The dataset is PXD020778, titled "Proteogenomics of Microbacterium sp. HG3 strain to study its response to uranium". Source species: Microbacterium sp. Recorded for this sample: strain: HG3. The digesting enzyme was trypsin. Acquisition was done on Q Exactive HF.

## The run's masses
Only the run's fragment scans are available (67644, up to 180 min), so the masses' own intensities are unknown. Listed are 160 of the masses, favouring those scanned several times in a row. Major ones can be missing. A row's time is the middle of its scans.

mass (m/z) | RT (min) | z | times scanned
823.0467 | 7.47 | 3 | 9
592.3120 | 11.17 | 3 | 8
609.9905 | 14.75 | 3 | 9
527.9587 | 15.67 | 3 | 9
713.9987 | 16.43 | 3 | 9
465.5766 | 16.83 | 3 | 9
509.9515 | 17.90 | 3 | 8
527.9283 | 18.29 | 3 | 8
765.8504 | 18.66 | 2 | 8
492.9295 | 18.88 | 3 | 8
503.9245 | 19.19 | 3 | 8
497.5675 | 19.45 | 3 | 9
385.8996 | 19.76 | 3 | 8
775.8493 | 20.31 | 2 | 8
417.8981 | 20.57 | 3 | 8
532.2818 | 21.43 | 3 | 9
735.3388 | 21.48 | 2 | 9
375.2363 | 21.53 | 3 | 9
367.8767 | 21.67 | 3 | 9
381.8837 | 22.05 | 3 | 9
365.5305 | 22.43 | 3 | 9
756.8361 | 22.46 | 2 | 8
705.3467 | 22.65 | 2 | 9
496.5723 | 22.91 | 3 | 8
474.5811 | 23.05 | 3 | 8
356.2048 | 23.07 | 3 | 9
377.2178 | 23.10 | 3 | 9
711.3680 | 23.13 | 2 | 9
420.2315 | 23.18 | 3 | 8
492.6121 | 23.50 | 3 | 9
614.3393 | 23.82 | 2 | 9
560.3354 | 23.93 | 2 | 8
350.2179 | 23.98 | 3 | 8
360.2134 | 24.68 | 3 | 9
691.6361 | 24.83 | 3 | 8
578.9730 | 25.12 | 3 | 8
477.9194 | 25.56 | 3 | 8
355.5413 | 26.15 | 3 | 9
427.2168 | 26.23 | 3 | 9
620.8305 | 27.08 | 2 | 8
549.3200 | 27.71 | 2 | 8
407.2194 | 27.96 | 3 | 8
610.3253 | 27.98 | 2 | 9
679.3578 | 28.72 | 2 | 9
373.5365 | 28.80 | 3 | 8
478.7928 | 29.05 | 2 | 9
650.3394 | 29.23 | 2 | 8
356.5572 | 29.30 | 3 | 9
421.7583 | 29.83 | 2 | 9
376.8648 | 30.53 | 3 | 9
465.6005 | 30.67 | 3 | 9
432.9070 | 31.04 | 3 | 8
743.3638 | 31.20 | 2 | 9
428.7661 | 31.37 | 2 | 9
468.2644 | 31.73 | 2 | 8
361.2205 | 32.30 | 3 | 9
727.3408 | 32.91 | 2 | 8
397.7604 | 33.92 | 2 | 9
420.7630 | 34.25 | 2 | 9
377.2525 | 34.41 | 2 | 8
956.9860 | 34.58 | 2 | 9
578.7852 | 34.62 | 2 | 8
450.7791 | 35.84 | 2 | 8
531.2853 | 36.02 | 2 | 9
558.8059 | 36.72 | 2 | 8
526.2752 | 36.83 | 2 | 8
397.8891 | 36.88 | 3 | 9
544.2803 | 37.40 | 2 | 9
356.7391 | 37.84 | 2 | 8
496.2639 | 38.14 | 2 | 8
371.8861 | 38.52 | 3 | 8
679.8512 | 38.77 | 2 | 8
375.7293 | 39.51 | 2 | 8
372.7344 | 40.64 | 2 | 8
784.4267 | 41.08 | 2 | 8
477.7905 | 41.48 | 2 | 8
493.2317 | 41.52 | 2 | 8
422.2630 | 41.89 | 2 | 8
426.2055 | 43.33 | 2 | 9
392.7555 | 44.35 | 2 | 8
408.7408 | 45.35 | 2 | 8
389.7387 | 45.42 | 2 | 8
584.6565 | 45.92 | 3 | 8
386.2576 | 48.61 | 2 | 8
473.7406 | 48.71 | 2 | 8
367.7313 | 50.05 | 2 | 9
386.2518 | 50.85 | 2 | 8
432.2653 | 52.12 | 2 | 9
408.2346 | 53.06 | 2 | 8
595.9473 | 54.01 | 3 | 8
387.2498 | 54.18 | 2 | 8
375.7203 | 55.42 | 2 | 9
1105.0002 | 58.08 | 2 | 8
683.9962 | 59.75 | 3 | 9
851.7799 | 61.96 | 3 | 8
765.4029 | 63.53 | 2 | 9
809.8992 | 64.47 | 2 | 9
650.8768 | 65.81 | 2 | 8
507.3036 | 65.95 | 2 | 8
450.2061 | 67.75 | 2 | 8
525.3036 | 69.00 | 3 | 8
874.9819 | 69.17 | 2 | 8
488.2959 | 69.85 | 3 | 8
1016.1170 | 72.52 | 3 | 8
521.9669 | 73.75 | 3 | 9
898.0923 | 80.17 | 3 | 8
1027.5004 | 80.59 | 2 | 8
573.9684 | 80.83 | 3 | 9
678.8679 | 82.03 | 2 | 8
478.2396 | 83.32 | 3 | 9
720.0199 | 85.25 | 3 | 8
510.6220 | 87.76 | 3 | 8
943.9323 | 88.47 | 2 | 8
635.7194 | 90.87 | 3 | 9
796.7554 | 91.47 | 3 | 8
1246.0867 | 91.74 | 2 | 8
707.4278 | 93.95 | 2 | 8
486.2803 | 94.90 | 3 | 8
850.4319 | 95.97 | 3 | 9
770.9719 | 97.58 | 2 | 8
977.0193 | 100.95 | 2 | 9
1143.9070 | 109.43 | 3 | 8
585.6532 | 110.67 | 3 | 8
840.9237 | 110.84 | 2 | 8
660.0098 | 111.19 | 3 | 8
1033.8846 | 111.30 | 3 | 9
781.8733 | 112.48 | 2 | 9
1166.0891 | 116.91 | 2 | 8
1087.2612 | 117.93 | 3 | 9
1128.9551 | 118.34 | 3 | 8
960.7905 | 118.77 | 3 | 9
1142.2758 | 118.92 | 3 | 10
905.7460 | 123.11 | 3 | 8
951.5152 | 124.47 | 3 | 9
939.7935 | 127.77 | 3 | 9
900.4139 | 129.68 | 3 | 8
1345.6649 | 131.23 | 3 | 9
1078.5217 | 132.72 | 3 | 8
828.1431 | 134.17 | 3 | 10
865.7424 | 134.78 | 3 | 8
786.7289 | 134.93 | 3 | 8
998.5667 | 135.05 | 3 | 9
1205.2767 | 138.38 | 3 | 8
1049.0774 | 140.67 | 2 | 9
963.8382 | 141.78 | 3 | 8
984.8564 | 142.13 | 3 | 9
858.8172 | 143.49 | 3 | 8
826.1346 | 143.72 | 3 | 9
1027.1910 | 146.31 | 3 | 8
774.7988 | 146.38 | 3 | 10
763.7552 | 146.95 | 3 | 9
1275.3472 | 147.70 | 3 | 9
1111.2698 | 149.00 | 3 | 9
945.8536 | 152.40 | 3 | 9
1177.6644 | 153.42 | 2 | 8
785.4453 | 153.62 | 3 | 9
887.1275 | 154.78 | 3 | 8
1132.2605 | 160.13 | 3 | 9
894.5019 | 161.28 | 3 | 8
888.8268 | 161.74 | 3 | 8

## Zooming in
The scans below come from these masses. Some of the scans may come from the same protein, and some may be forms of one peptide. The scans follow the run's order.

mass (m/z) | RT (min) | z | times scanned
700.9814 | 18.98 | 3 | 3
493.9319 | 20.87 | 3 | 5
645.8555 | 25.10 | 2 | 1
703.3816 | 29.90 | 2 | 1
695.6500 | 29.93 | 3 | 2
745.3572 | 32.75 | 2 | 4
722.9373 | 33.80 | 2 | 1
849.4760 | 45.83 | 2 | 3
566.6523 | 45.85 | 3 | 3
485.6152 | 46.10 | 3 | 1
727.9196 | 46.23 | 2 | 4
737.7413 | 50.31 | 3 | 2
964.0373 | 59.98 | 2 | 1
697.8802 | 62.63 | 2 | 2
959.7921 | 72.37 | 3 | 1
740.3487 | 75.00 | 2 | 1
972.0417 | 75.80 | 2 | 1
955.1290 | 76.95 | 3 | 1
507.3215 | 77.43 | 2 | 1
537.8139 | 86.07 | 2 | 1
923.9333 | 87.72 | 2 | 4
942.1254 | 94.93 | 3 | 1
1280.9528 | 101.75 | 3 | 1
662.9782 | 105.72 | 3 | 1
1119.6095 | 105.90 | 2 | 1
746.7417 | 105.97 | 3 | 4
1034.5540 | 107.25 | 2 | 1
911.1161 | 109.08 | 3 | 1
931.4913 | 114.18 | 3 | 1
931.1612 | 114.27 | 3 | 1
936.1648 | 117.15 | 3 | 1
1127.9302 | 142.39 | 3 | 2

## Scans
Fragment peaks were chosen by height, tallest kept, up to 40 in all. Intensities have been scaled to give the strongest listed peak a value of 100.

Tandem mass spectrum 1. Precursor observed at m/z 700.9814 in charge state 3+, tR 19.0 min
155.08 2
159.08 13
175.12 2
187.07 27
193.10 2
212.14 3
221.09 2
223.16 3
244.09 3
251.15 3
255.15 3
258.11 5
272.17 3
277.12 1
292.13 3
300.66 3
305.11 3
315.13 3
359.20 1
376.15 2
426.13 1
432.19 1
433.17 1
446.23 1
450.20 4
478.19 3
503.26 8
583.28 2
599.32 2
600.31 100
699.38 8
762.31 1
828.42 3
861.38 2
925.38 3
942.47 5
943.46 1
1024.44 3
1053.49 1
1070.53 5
Potential peptides:
- GEAGYYDM(ox)KQNEVPGSSPR - 99%
Protein: Glucose-1-phosphate adenylyltransferase (glgC, A0ACD4BAA2, Microbacterium maritypicum)
Peak identities: 155.08 int PG, 159.08 a2, 175.12 y1, 187.07 b2, 193.10 int GY-CO, 221.09 int GY, 244.09 int NE, 255.15 y2-NH3, 258.11 b3, 272.17 y2, 292.13 int AGY, 300.66 y6^2, 315.13 b4, 359.20 y3, 426.13 int YDM(ox), 446.23 y4, 450.20 a5, 478.19 b5, 503.26 y5, 583.28 y6-NH3, 600.31 y6, 699.38 y7, 828.42 y8, 942.47 y9, 1053.49 y10-NH3, 1070.53 y10

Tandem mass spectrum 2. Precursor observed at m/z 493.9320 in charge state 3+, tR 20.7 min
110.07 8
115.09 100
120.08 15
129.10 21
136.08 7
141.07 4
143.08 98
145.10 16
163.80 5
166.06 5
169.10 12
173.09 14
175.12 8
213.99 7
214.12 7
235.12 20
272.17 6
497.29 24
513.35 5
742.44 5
Potential peptides:
- AAATGDPHAIRFPR - 90%
Peak identities: 110.07 immonium H, 115.09 a2, 120.08 immonium F, 143.08 b2, 145.10 int AT-CO, 173.09 int AT, 175.12 y1, 214.12 b3, 235.12 int PH, 272.17 y2, 497.29 y8^2, 742.44 y6-NH3

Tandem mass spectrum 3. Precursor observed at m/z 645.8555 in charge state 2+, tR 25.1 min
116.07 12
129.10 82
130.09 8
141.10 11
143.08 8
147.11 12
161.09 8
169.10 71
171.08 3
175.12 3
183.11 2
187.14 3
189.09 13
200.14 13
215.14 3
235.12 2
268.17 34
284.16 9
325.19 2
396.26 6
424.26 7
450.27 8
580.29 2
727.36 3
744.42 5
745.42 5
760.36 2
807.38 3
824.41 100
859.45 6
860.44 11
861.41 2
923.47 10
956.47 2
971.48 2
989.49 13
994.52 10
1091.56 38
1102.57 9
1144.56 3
Potential peptides:
- AKPAVPFGGQYR - 90%
Protein: Glucose-1-phosphate adenylyltransferase (glgC, A0ACD4BAA2, Microbacterium maritypicum)
Peak identities: 175.12 y1, 183.11 b2-NH3, 200.14 b2, 268.17 int PAV, 396.26 int KPAV, 450.27 b5-NH3, 580.29 y5, 727.36 y6, 807.38 y7-NH3, 824.41 y7, 923.47 y8, 994.52 y9, 1091.56 y10

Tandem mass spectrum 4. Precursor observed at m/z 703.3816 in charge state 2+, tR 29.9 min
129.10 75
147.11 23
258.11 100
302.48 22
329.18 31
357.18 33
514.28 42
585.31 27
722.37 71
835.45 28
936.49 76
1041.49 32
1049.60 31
Potential peptides:
- AADVITLHAPGGQR - 99%
Peak identities: 258.11 b3, 329.18 a4, 357.18 b4, 514.28 y5, 585.31 y6, 722.37 y7, 835.45 y8, 936.49 y9, 1049.60 y10

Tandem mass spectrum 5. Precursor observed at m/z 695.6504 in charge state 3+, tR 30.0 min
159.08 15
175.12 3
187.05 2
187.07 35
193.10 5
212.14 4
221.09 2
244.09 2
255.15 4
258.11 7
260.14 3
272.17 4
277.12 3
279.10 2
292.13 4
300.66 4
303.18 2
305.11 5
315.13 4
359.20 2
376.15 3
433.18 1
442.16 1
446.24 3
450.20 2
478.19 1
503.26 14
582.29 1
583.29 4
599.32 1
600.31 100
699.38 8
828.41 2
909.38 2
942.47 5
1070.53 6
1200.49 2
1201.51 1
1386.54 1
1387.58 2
Relative to scan 1, this peptide measures about 15.99 Da lighter. The peaks in common include scan 1's y3, y4, y5, y6, y6^2, y7, y9 and y10.
Potential peptides:
- GEAGYYDMKQNEVPGSSPR - 99%
Protein: Glucose-1-phosphate adenylyltransferase (glgC, A0ACD4BAA2, Microbacterium maritypicum)
Peak identities: 159.08 a2, 175.12 y1, 187.07 b2, 193.10 int GY-CO, 221.09 int GY, 244.09 int NE, 255.15 y2-NH3, 258.11 b3, 260.14 int MK, 272.17 y2, 279.10 int YD, 292.13 int AGY, 300.66 y6^2, 315.13 b4, 359.20 y3, 442.16 int YYD, 446.24 y4, 450.20 a5, 478.19 b5, 503.26 y5, 583.29 y6-NH3, 600.31 y6, 699.38 y7, 942.47 y9, 1070.53 y10

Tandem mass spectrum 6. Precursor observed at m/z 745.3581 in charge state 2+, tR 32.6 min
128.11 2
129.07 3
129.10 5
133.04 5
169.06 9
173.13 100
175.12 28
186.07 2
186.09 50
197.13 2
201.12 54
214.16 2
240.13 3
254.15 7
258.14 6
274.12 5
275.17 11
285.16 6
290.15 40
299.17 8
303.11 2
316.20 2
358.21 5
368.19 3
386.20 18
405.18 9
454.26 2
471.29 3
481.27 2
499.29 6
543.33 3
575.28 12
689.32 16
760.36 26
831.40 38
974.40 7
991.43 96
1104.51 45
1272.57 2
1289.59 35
Potential peptides:
- TVGQIC(cam)AANGIDDR - 99%
Peak identities: 133.04 immonium C(cam), 173.13 a2, 175.12 y1, 186.09 int GQ, 201.12 b2, 240.13 b3-H2O, 258.14 b3, 274.12 int IC(cam), 285.16 int VGQ, 290.15 y2, 299.17 int GQI, 303.11 int C(cam)AA, 358.21 a4, 368.19 b4-H2O, 386.20 b4, 405.18 y3, 471.29 a5, 481.27 b5-H2O, 499.29 b5, 575.28 y5, 689.32 y6, 760.36 y7, 831.40 y8, 974.40 y9-NH3, 991.43 y9, 1104.51 y10, 1272.57 y12-NH3, 1289.59 y12

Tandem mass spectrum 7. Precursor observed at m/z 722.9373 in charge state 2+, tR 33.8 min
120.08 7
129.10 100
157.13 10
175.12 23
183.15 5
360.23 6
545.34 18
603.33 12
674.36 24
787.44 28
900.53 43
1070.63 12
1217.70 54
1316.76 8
Potential peptides:
- KVFGIILAGGEGKR - 99%
Protein: Glucose-1-phosphate adenylyltransferase (glgC, A0ACD4BAA2, Microbacterium maritypicum)
Peak identities: 120.08 immonium F, 175.12 y1, 360.23 y3, 545.34 b5, 603.33 y6, 674.36 y7, 787.44 y8, 900.53 y9, 1070.63 y11, 1217.70 y12, 1316.76 y13

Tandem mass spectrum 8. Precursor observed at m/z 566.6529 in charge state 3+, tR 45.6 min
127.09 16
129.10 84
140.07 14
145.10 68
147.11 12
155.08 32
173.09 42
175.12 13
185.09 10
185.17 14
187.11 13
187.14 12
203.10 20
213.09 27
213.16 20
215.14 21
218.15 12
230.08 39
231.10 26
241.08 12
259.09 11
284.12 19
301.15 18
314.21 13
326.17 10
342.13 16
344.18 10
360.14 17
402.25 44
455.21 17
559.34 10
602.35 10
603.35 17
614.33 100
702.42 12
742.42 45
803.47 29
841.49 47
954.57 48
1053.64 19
Potential peptides:
- ATEETLVLVKPDGVAR - 99%
Protein: Nucleoside-diphosphate kinase (ndk, A0ACD4BAJ8, Microbacterium maritypicum)
Peak identities: 145.10 a2, 155.08 b2-H2O, 173.09 b2, 175.12 y1, 185.09 int PD-CO, 185.17 int LV-CO, 187.14 int TL-CO, 203.10 int TE-CO, 213.09 int PD, 213.16 int LV, 215.14 int TL, 231.10 int TE, 241.08 int EE-H2O, 259.09 int EE, 284.12 b3-H2O, 314.21 int TLV, 326.17 int ETL-H2O, 342.13 int TEE-H2O, 344.18 int ETL, 360.14 int TEE, 402.25 y4, 614.33 y6, 742.42 y7, 841.49 y8, 954.57 y9, 1053.64 y10

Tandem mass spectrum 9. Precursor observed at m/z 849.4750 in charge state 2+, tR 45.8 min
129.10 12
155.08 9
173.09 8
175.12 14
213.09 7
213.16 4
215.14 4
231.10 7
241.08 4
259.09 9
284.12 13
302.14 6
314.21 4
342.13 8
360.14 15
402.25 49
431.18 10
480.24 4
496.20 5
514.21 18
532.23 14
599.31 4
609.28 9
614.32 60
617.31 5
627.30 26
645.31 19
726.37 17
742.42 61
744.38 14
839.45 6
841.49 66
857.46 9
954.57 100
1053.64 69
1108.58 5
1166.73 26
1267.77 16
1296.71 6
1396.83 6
Same neutral mass as scan 8, in a different charge state and at about the same time. Shared peaks include that scan's b2, y1, y4, y6, y7, y8, y9 and y10.
Potential peptides:
- ATEETLVLVKPDGVAR - 99%
Protein: Nucleoside-diphosphate kinase (ndk, A0ACD4BAJ8, Microbacterium maritypicum)
Peak identities: 155.08 b2-H2O, 173.09 b2, 175.12 y1, 213.09 int PD, 213.16 int LV, 215.14 int TL, 231.10 int TE, 241.08 int EE-H2O, 259.09 int EE, 284.12 b3-H2O, 302.14 b3, 314.21 int TLV, 342.13 int TEE-H2O, 360.14 int TEE, 402.25 y4, 431.18 b4, 514.21 b5-H2O, 532.23 b5, 614.32 y6, 617.31 a6, 627.30 b6-H2O, 645.31 b6, 726.37 b7-H2O, 742.42 y7, 744.38 b7, 839.45 b8-H2O, 841.49 y8, 857.46 b8, 954.57 y9, 1053.64 y10, 1166.73 y11, 1267.77 y12, 1296.71 b12

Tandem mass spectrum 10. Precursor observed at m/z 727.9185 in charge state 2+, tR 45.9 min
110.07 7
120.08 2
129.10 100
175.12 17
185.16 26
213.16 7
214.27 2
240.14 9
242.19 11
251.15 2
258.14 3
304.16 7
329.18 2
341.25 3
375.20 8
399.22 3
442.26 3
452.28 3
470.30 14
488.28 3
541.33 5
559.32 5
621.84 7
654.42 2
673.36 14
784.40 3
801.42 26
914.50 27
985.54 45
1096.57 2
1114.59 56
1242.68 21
Potential peptides:
- VLKEALQNALAER - 99%
Peak identities: 175.12 y1, 185.16 a2, 213.16 b2, 240.14 int KE-H2O, 242.19 int LK, 258.14 int KE, 304.16 y2, 329.18 int KEA, 341.25 b3, 375.20 y3, 442.26 int LKEA, 452.28 b4-H2O, 470.30 b4, 488.28 y4, 541.33 b5, 559.32 y5, 621.84 y11^2, 654.42 b6, 673.36 y6, 784.40 y7-NH3, 801.42 y7, 914.50 y8, 985.54 y9, 1096.57 y10-H2O, 1114.59 y10, 1242.68 y11

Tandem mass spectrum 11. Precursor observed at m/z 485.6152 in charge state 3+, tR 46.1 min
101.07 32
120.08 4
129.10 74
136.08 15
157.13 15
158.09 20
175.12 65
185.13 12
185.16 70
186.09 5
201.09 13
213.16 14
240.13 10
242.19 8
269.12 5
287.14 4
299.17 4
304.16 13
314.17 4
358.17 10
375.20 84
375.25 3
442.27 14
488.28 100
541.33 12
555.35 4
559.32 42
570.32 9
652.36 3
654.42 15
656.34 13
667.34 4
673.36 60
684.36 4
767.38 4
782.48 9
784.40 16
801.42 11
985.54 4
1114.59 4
Same neutral mass as scan 10, at another charge and at about the same time. Recurring here: that scan's y2, y3, y4, y5, y6, y7, y9 and y10.
Potential peptides:
- VLKEALQNALAER - 99%
Peak identities: 101.07 immonium Q, 157.13 int AL-CO, 158.09 y1-NH3, 175.12 y1, 185.13 int AL, 185.16 a2, 186.09 int NA, 201.09 int EA, 213.16 b2, 242.19 int LK, 287.14 y2-NH3, 299.17 int NAL, 304.16 y2, 314.17 int EAL, 358.17 y3-NH3, 375.20 y3, 442.27 int LKEA, 488.28 y4, 541.33 b5, 559.32 y5, 654.42 b6, 656.34 y6-NH3, 673.36 y6, 782.48 b7, 784.40 y7-NH3, 801.42 y7, 985.54 y9, 1114.59 y10

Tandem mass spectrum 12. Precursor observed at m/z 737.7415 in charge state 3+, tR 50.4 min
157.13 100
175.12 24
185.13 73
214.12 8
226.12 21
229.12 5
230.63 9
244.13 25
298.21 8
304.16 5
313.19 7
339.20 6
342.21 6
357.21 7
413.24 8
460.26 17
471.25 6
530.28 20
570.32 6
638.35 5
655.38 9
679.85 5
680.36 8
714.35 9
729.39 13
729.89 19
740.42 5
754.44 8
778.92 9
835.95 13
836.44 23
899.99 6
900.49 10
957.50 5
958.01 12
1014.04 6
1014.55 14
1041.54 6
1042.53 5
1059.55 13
Potential peptides:
- AILDKNVVLADGATVGVDRER - 99%
Protein: Glucose-1-phosphate adenylyltransferase (glgC, A0ACD4BAA2, Microbacterium maritypicum)
Peak identities: 157.13 a2, 175.12 y1, 185.13 b2, 214.12 int NV, 229.12 int LD, 230.63 y3^2, 244.13 int DK, 298.21 b3, 304.16 y2, 313.19 int NVV, 357.21 int LDK, 413.24 b4, 460.26 y3, 471.25 int LDKN, 530.28 y10^2, 638.35 b6-NH3, 655.38 b6, 679.85 y13^2, 714.35 y6-NH3, 729.39 y14^2, 729.89 y14^2 13C, 754.44 b7, 778.92 y15^2, 835.95 y16^2, 836.44 y16^2 13C, 899.99 y17^2, 900.49 y17^2 13C, 957.50 y18^2, 1014.04 y19^2, 1041.54 y10-H2O, 1042.53 y10-NH3, 1059.55 y10

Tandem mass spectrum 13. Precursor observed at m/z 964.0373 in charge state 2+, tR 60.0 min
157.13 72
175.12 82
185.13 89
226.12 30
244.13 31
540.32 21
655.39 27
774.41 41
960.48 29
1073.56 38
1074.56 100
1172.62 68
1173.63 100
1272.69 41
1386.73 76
Potential peptides:
- AILDKNVVLADGATVGVDR at M+1 - 80%
- AILDKN(deam)VVLADGATVGVDR - 10%
Deamidation and a 13C precursor both add about 1 Da.
Protein: Glucose-1-phosphate adenylyltransferase (glgC, A0ACD4BAA2, Microbacterium maritypicum)
Peak identities under the best match: 157.13 a2, 175.12 y1, 185.13 b2, 244.13 int DK, 774.41 y8, 960.48 y10, 1073.56 y11, 1074.56 y11 13C, 1172.62 y12

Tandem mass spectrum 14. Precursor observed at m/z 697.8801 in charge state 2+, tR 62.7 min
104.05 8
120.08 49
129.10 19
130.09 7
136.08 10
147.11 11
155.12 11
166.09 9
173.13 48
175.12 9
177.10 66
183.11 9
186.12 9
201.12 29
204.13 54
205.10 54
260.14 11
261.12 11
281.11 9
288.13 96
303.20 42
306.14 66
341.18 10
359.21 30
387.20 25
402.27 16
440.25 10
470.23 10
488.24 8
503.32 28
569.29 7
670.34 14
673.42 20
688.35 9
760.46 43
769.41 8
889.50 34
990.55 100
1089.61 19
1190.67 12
Potential peptides:
- GFTVTESGITVVGK - 99%
Protein: Glucose-1-phosphate adenylyltransferase (glgC, A0ACD4BAA2, Microbacterium maritypicum)
Peak identities: 120.08 immonium F, 129.10 y1-H2O, 130.09 y1-NH3, 147.11 y1, 173.13 int TV-CO, 177.10 a2, 183.11 int TV-H2O, 186.12 y2-H2O, 201.12 int TV, 204.13 y2, 205.10 b2, 288.13 b3-H2O, 303.20 y3, 306.14 b3, 387.20 b4-H2O, 402.27 y4, 488.24 b5-H2O, 503.32 y5, 673.42 y7, 760.46 y8, 889.50 y9, 990.55 y10, 1089.61 y11, 1190.67 y12

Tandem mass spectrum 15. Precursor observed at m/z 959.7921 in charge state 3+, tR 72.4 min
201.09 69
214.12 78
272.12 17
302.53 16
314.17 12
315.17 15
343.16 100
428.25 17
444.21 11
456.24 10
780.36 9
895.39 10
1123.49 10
Potential peptides:
- AAAEITNLDLPERAAAM(ox)LDDQQM(ox)TEK - 60%
Peak identities: 201.09 int AE, 214.12 b3, 272.12 int AAE, 314.17 int AEI, 315.17 a4, 343.16 b4, 428.25 a5, 444.21 int TNLD, 456.24 b5, 780.36 y6, 895.39 y7, 1123.49 y9

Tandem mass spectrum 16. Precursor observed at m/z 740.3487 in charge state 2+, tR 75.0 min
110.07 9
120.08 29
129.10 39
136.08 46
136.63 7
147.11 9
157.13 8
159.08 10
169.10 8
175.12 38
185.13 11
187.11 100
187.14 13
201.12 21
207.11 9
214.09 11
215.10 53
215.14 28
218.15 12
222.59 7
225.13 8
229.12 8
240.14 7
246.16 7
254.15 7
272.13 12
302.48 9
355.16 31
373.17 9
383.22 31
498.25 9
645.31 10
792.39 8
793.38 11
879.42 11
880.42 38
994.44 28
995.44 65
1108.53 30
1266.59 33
Potential peptides:
- DVGTIDSFFDAHR - 99%
Peak identities: 110.07 immonium H, 120.08 immonium F, 159.08 int GT, 175.12 y1, 187.11 a2, 187.14 int TI-CO, 201.12 int ID-CO, 215.10 b2, 215.14 int TI, 229.12 int ID, 272.13 b3, 355.16 b4-H2O, 373.17 b4, 383.22 y3, 498.25 y4, 645.31 y5, 792.39 y6, 879.42 y7, 994.44 y8

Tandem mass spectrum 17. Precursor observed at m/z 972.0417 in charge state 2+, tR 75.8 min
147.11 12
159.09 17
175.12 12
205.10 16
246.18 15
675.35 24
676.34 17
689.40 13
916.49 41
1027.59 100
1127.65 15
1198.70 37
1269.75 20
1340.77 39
Potential peptides:
- GFVGDKAAAVPGALWTGVVK - 45%
- GFVGDKAAAVPGAIWTGVVK - 45%
I/L variants: identical fragment masses.
Protein: Protoporphyrinogen oxidase (F6W70_01310, A0AAD3ZYL8, Microbacterium maritypicum)
Peak identities under the best match: 147.11 y1, 159.09 immonium W, 205.10 b2, 246.18 y2, 675.35 b7, 689.40 y6, 916.49 b10, 1027.59 y10

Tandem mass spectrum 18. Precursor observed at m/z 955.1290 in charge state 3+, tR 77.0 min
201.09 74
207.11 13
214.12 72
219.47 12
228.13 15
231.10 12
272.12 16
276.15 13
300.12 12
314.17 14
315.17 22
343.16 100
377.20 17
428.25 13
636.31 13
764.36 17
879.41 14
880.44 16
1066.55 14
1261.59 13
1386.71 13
Potential peptides:
- AAAEITNLDLPERAAAM(ox)LDDQQMTEK at M+2 - 55%
Peak identities: 201.09 int AE, 214.12 b3, 228.13 int NL, 231.10 int TE, 272.12 int AAE, 276.15 y2, 314.17 int AEI, 315.17 a4, 343.16 b4, 377.20 y3, 636.31 y5, 764.36 y6

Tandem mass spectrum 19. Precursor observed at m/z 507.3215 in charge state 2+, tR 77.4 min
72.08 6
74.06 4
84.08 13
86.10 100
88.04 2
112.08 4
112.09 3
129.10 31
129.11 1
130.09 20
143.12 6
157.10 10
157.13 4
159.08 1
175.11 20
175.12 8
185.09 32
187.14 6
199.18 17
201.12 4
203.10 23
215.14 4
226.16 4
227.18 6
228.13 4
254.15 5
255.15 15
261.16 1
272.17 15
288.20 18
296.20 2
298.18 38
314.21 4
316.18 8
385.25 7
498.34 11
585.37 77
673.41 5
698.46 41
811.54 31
Potential peptides:
- TTLISLIPR - 99%
Peak identities: 74.06 a1, 86.10 immonium L/I, 112.09 immonium R-NH3, 129.11 immonium R, 175.11 a2, 175.12 y1, 185.09 b2-H2O, 187.14 int TL-CO, 199.18 int LI-CO, 201.12 int IS, 203.10 b2, 215.14 int TL, 227.18 int LI, 255.15 y2-NH3, 272.17 y2, 296.20 int LIS-H2O, 298.18 b3-H2O, 314.21 int LIS, 316.18 b3, 385.25 y3, 498.34 y4, 585.37 y5, 698.46 y6, 811.54 y7

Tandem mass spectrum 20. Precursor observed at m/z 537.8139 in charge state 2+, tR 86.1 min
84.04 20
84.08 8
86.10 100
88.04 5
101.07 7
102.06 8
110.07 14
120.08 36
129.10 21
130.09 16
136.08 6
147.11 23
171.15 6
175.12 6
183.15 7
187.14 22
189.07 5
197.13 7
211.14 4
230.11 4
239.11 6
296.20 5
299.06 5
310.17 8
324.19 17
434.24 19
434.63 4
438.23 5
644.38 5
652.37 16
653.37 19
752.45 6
Potential peptides:
- (pyro)-QIVVLTQYK - 75%
- (pyro)-QLVVLTQYK - 25%
I/L variants: identical fragment masses.
Protein: Glucose-1-phosphate adenylyltransferase (glgC, A0ACD4BAA2, Microbacterium maritypicum)
Peak identities under the best match: 84.04 a1, 84.08 immonium K-NH3, 86.10 immonium L/I, 101.07 immonium Q, 129.10 y1-H2O, 130.09 y1-NH3, 136.08 immonium Y, 147.11 y1, 197.13 a2, 230.11 int TQ, 296.20 a3, 310.17 y2, 324.19 b3, 438.23 y3, 652.37 y5

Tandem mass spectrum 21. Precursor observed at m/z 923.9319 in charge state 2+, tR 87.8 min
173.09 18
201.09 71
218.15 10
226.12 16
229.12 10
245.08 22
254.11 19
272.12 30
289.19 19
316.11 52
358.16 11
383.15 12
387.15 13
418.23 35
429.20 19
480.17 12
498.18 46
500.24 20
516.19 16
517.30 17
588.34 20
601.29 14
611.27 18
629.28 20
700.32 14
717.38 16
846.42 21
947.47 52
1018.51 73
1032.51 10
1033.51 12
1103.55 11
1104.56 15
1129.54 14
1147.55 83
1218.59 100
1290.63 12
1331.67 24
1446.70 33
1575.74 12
Potential peptides:
- EAAEDLAEATEEAVEAAK - 99%
Protein: Protoporphyrinogen oxidase (F6W70_01310, A0AAD3ZYL8, Microbacterium maritypicum)
Peak identities: 173.09 a2, 201.09 b2, 218.15 y2, 229.12 int DL, 245.08 int ED, 254.11 b3-H2O, 272.12 b3, 289.19 y3, 316.11 int AED, 358.16 int EDL, 387.15 int AAED, 418.23 y4, 429.20 int AEDL, 498.18 b5-H2O, 516.19 b5, 517.30 y5, 588.34 y6, 601.29 y12-NH3^2, 611.27 b6-H2O, 629.28 b6, 700.32 b7, 717.38 y7, 846.42 y8, 947.47 y9, 1018.51 y10, 1129.54 y11-H2O, 1147.55 y11, 1218.59 y12, 1331.67 y13, 1446.70 y14, 1575.74 y15

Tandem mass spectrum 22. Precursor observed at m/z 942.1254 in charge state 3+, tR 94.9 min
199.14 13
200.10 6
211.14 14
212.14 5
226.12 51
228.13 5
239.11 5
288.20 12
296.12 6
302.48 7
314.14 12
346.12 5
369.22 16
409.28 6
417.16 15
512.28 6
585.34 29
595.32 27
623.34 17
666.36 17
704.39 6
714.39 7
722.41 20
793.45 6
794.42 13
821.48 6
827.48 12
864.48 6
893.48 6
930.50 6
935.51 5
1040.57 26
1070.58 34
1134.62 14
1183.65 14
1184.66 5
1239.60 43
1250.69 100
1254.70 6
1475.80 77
Potential peptides:
- GGPPEGWTGSDVNEWAIGWIEPGKQR at M+1 - 60%
Peak identities: 585.34 y5, 714.39 y6, 827.48 y7, 1070.58 y9, 1183.65 y10, 1254.70 y11

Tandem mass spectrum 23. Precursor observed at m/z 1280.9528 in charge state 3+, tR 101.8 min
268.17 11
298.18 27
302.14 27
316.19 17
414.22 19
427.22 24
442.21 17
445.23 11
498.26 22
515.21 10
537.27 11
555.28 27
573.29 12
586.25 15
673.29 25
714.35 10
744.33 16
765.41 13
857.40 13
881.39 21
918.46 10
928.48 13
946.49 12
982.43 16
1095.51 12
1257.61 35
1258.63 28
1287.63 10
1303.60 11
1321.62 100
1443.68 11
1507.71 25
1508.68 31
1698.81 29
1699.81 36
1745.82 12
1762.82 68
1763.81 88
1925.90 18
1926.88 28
Potential peptides:
- TLTEAGPLYTGLAQGDVDIYPSAWPELTHASYM(ox)EK - 90%
Peak identities: 268.17 int GPL, 298.18 b3-H2O, 302.14 int TEA, 316.19 b3, 427.22 b4-H2O, 442.21 int PSAW, 445.23 b4, 498.26 b5-H2O, 555.28 b6-H2O, 573.29 b6, 586.25 y4, 673.29 y5, 744.33 y6, 765.41 b8-H2O, 881.39 y7, 928.48 b9-H2O, 946.49 b9, 982.43 y8, 1095.51 y9, 1257.61 y11-CH4SO, 1303.60 y11-H2O, 1321.62 y11, 1507.71 y12, 1698.81 y31^2, 1762.82 y15, 1763.81 y15 13C, 1925.90 y16

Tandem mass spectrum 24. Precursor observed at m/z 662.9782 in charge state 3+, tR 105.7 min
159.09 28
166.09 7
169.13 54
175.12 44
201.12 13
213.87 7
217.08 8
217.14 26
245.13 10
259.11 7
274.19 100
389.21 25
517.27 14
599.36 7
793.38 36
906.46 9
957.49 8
Potential peptides:
- LMTEWGFTDLEFQDVR - 90%
Peak identities: 159.09 immonium W, 175.12 y1, 217.08 int TD, 217.14 a2, 245.13 b2, 274.19 y2, 389.21 y3, 517.27 y4, 793.38 y6

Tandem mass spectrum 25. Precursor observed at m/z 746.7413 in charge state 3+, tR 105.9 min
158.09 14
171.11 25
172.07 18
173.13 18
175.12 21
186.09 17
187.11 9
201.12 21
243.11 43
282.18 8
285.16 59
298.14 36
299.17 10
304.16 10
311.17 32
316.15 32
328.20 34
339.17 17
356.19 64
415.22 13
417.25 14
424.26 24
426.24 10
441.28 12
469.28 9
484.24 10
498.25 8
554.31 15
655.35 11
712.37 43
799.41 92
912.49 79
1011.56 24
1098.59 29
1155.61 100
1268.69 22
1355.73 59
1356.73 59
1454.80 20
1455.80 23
Potential peptides:
- IGNAIDSIVSLGSVLSGTHLER - 99%
Protein: Glucose-1-phosphate adenylyltransferase (glgC, A0ACD4BAA2, Microbacterium maritypicum)
Peak identities: 158.09 y1-NH3, 171.11 b2, 172.07 int GN, 173.13 int SI-CO, 175.12 y1, 186.09 int NA, 187.11 int VS, 201.12 int SI, 243.11 int GNA, 285.16 b3, 298.14 int IDS-H2O, 299.17 int NAI, 304.16 y2, 316.15 int IDS, 328.20 a4, 339.17 b4-NH3, 356.19 b4, 415.22 int DSIV, 417.25 y3, 441.28 a5, 469.28 b5, 554.31 y4, 655.35 y5, 712.37 y6, 799.41 y7, 912.49 y8, 1011.56 y9, 1098.59 y10, 1155.61 y11, 1268.69 y12, 1355.73 y13, 1356.73 y13 13C, 1454.80 y14, 1455.80 y14 13C

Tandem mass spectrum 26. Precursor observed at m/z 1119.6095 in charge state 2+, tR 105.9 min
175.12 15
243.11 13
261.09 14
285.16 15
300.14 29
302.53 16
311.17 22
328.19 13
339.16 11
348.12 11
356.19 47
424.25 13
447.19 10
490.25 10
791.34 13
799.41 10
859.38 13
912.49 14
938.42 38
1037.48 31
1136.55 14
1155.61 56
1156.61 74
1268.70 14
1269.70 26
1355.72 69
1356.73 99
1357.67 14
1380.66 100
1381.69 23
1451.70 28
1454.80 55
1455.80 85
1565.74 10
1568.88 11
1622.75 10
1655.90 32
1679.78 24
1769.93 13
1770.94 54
The same neutral mass as scan 25, at another charge and at about the same time. Shared peaks include scan 25's b4, y1, y7, y8, y11, y12, y13 and y14.
Potential peptides:
- IGNAIDSIVSLGSVLSGTHLER - 90%
Protein: Glucose-1-phosphate adenylyltransferase (glgC, A0ACD4BAA2, Microbacterium maritypicum)
Peak identities: 175.12 y1, 243.11 int GNA, 285.16 b3, 328.19 a4, 339.16 b4-NH3, 356.19 b4, 799.41 y7, 912.49 y8, 1155.61 y11, 1156.61 y11 13C, 1268.70 y12, 1355.72 y13, 1356.73 y13 13C, 1454.80 y14, 1455.80 y14 13C, 1769.93 y17
Probably co-isolated: VSMELGGNAPFVVFDDADLDK, charge 2, m/z 1120.03; its peaks: 447.19 b4, 490.25 y4, 791.34 y7, 938.42 y8, 1037.48 y9, 1136.55 y10, 1380.66 y12, 1451.70 y13, 1565.74 y14, 1679.78 y16

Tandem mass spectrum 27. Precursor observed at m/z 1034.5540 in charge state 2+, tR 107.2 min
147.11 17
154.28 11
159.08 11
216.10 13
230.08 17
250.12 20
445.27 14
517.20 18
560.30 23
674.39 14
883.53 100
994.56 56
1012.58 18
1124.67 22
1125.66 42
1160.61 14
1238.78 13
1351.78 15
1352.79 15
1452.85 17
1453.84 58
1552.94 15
Potential peptides:
- ASNDEVTNLIQPIIDQAVK - 99%
Peak identities: 147.11 y1, 159.08 b2, 216.10 int TN, 230.08 int ND, 445.27 y4, 517.20 b5, 560.30 y5, 883.53 y8, 994.56 y9-NH3, 1124.67 y10, 1351.78 y12, 1352.79 y12 13C, 1452.85 y13

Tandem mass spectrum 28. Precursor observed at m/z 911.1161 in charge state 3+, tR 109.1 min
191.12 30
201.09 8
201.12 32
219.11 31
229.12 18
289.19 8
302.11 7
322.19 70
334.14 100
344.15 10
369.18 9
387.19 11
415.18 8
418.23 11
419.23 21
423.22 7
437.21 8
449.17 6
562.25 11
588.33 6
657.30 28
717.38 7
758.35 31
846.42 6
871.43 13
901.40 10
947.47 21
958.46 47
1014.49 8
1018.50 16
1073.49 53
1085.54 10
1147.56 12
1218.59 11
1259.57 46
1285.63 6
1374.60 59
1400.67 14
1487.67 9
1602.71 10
Relative to scan 21, this peptide measures about 884.48 Da heavier. Shared peaks include that scan's y4, y6, y7, y8, y9, y10, y11 and y12. Shifted by that mass: that scan's b5 to 1400.67 (b14 here).
Potential peptides:
- LDSAIATGREAAEDLAEATEEAVEAAK - 99%
Protein: Protoporphyrinogen oxidase (F6W70_01310, A0AAD3ZYL8, Microbacterium maritypicum)
Peak identities: 201.12 a2, 229.12 b2, 289.19 y3, 369.18 b4-H2O, 387.19 b4, 418.23 y4, 588.33 y6, 717.38 y7, 846.42 y8, 947.47 y9, 1018.50 y10, 1147.56 y11, 1218.59 y12, 1285.63 b13, 1400.67 b14
Probably co-isolated: FADIDWDSLTGYDFR, charge 2, m/z 910.91; its peaks: 219.11 b2, 322.19 y2, 334.14 b3, 437.21 y3, 562.25 b5, 657.30 y5, 758.35 y6, 871.43 y7, 958.46 y8, 1073.49 y9, 1259.57 y10, 1374.60 y11, 1602.71 y13

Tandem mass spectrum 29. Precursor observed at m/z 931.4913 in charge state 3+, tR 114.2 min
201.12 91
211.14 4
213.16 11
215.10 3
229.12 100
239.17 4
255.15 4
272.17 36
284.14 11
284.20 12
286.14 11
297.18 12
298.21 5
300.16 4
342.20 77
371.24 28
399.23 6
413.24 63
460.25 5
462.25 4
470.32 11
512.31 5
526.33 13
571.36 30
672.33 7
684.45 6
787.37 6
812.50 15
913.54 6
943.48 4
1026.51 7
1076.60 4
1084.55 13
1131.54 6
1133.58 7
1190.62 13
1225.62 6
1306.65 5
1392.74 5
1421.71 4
Potential peptides:
- DLLALVDVEEGELGRELITHEAVDR at M+1 - 90%
Peak identities: 201.12 a2, 213.16 int LV, 215.10 int VD, 229.12 b2, 284.20 int ALV, 286.14 y5-H2O^2, 298.21 int LLA, 300.16 int GEL, 342.20 b3, 399.23 int ALVD, 413.24 b4, 460.25 y4, 526.33 b5, 1026.51 y18^2, 1133.58 y20^2, 1225.62 y22^2

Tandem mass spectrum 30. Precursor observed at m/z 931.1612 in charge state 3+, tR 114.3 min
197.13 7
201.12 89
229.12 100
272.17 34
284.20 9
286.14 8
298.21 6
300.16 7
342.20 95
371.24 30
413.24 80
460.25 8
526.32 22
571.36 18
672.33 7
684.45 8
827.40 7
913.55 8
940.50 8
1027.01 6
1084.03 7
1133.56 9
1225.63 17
Potential peptides:
- DLLALVDVEEGELGRELITHEAVDR - 90%
Peak identities: 201.12 a2, 229.12 b2, 284.20 int ALV, 286.14 y5-H2O^2, 298.21 int LLA, 300.16 int GEL, 342.20 b3, 413.24 b4, 460.25 y4, 526.32 b5, 827.40 y7, 1084.03 y19^2, 1133.56 y20^2, 1225.63 y22^2

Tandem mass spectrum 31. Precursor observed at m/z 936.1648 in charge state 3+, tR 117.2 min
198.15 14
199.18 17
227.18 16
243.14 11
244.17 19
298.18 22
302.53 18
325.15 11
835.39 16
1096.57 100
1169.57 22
Potential peptides:
- LLAEAGQEDLELTLTIPSFYGTTVPK - 60%
Peak identities: 199.18 a2, 227.18 b2, 243.14 int LE, 244.17 y2, 298.18 int IPS, 1096.57 y10, 1169.57 b11

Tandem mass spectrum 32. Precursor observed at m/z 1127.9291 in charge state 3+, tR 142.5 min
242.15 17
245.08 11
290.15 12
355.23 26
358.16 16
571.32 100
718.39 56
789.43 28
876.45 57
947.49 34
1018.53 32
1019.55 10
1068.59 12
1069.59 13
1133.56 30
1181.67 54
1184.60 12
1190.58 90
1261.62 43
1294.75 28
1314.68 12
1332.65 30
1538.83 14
Potential peptides:
- AVALLGYTHAALLDEIVDALAAGDAASAFPAIDR - 99%
Peak identities: 242.15 b3, 245.08 int DE, 290.15 y2, 355.23 b4, 358.16 int LDE, 571.32 y5, 718.39 y6, 789.43 y7, 876.45 y8, 947.49 y9, 1018.53 y10, 1068.59 b11, 1069.59 b11 13C, 1133.56 y11, 1181.67 b12, 1184.60 y24-NH3^2, 1190.58 y12, 1261.62 y13, 1294.75 b13, 1332.65 y14, 1538.83 b15

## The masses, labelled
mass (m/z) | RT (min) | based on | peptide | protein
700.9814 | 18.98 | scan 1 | GEAGYYDM(ox)KQNEVPGSSPR | glgC
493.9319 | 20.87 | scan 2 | AAATGDPHAIRFPR | -
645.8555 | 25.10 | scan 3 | AKPAVPFGGQYR | glgC
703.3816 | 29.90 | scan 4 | AADVITLHAPGGQR | -
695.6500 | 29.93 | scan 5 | GEAGYYDMKQNEVPGSSPR | glgC
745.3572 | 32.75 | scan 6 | TVGQIC(cam)AANGIDDR | -
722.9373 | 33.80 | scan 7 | KVFGIILAGGEGKR | glgC
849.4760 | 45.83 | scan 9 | ATEETLVLVKPDGVAR | ndk
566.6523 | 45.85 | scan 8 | ATEETLVLVKPDGVAR | ndk
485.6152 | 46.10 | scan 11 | VLKEALQNALAER | -
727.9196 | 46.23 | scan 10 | VLKEALQNALAER | -
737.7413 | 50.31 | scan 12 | AILDKNVVLADGATVGVDRER | glgC
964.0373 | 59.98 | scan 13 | AILDKNVVLADGATVGVDR at M+1 (uncertain) | glgC
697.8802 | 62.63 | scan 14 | GFTVTESGITVVGK | glgC
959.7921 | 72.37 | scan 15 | AAAEITNLDLPERAAAM(ox)LDDQQM(ox)TEK (uncertain) | -
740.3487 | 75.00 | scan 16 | DVGTIDSFFDAHR | -
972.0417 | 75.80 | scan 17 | GFVGDKAAAVPGALWTGVVK (I or L uncertain) | Protoporphyrinogen oxidase (A0AAD3ZYL8)
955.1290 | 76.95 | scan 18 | AAAEITNLDLPERAAAM(ox)LDDQQMTEK at M+2 (uncertain) | -
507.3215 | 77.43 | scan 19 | TTLISLIPR | -
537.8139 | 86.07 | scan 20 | (pyro)-QIVVLTQYK (I or L uncertain) | glgC
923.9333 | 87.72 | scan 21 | EAAEDLAEATEEAVEAAK | Protoporphyrinogen oxidase (A0AAD3ZYL8)
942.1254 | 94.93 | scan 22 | GGPPEGWTGSDVNEWAIGWIEPGKQR at M+1 (uncertain) | -
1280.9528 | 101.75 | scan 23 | TLTEAGPLYTGLAQGDVDIYPSAWPELTHASYM(ox)EK | -
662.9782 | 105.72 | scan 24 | LMTEWGFTDLEFQDVR | -
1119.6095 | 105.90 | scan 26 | IGNAIDSIVSLGSVLSGTHLER | glgC
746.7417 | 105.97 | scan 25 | IGNAIDSIVSLGSVLSGTHLER | glgC
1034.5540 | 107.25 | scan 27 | ASNDEVTNLIQPIIDQAVK | -
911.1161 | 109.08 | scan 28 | LDSAIATGREAAEDLAEATEEAVEAAK | Protoporphyrinogen oxidase (A0AAD3ZYL8)
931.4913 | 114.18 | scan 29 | DLLALVDVEEGELGRELITHEAVDR at M+1 | -
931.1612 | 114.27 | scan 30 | DLLALVDVEEGELGRELITHEAVDR | -
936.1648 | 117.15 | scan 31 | LLAEAGQEDLELTLTIPSFYGTTVPK (uncertain) | -
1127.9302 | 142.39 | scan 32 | AVALLGYTHAALLDEIVDALAAGDAASAFPAIDR | -

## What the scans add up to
- Scans 1, 3, 5, 7, 12, 13, 14, 20, 25 and 26: 8 peptides of Glucose-1-phosphate adenylyltransferase (glgC, A0ACD4BAA2, Microbacterium maritypicum). These scans cover residues 6-19, 28-39, 55-63, 238-256, 313-334, 369-389 and 394-407 of its 413 residues.
- Scans 17, 21 and 28: 3 peptides of Protoporphyrinogen oxidase (F6W70_01310, A0AAD3ZYL8, Microbacterium maritypicum). These scans cover residues 51-70 and 85-111 of its 150 residues.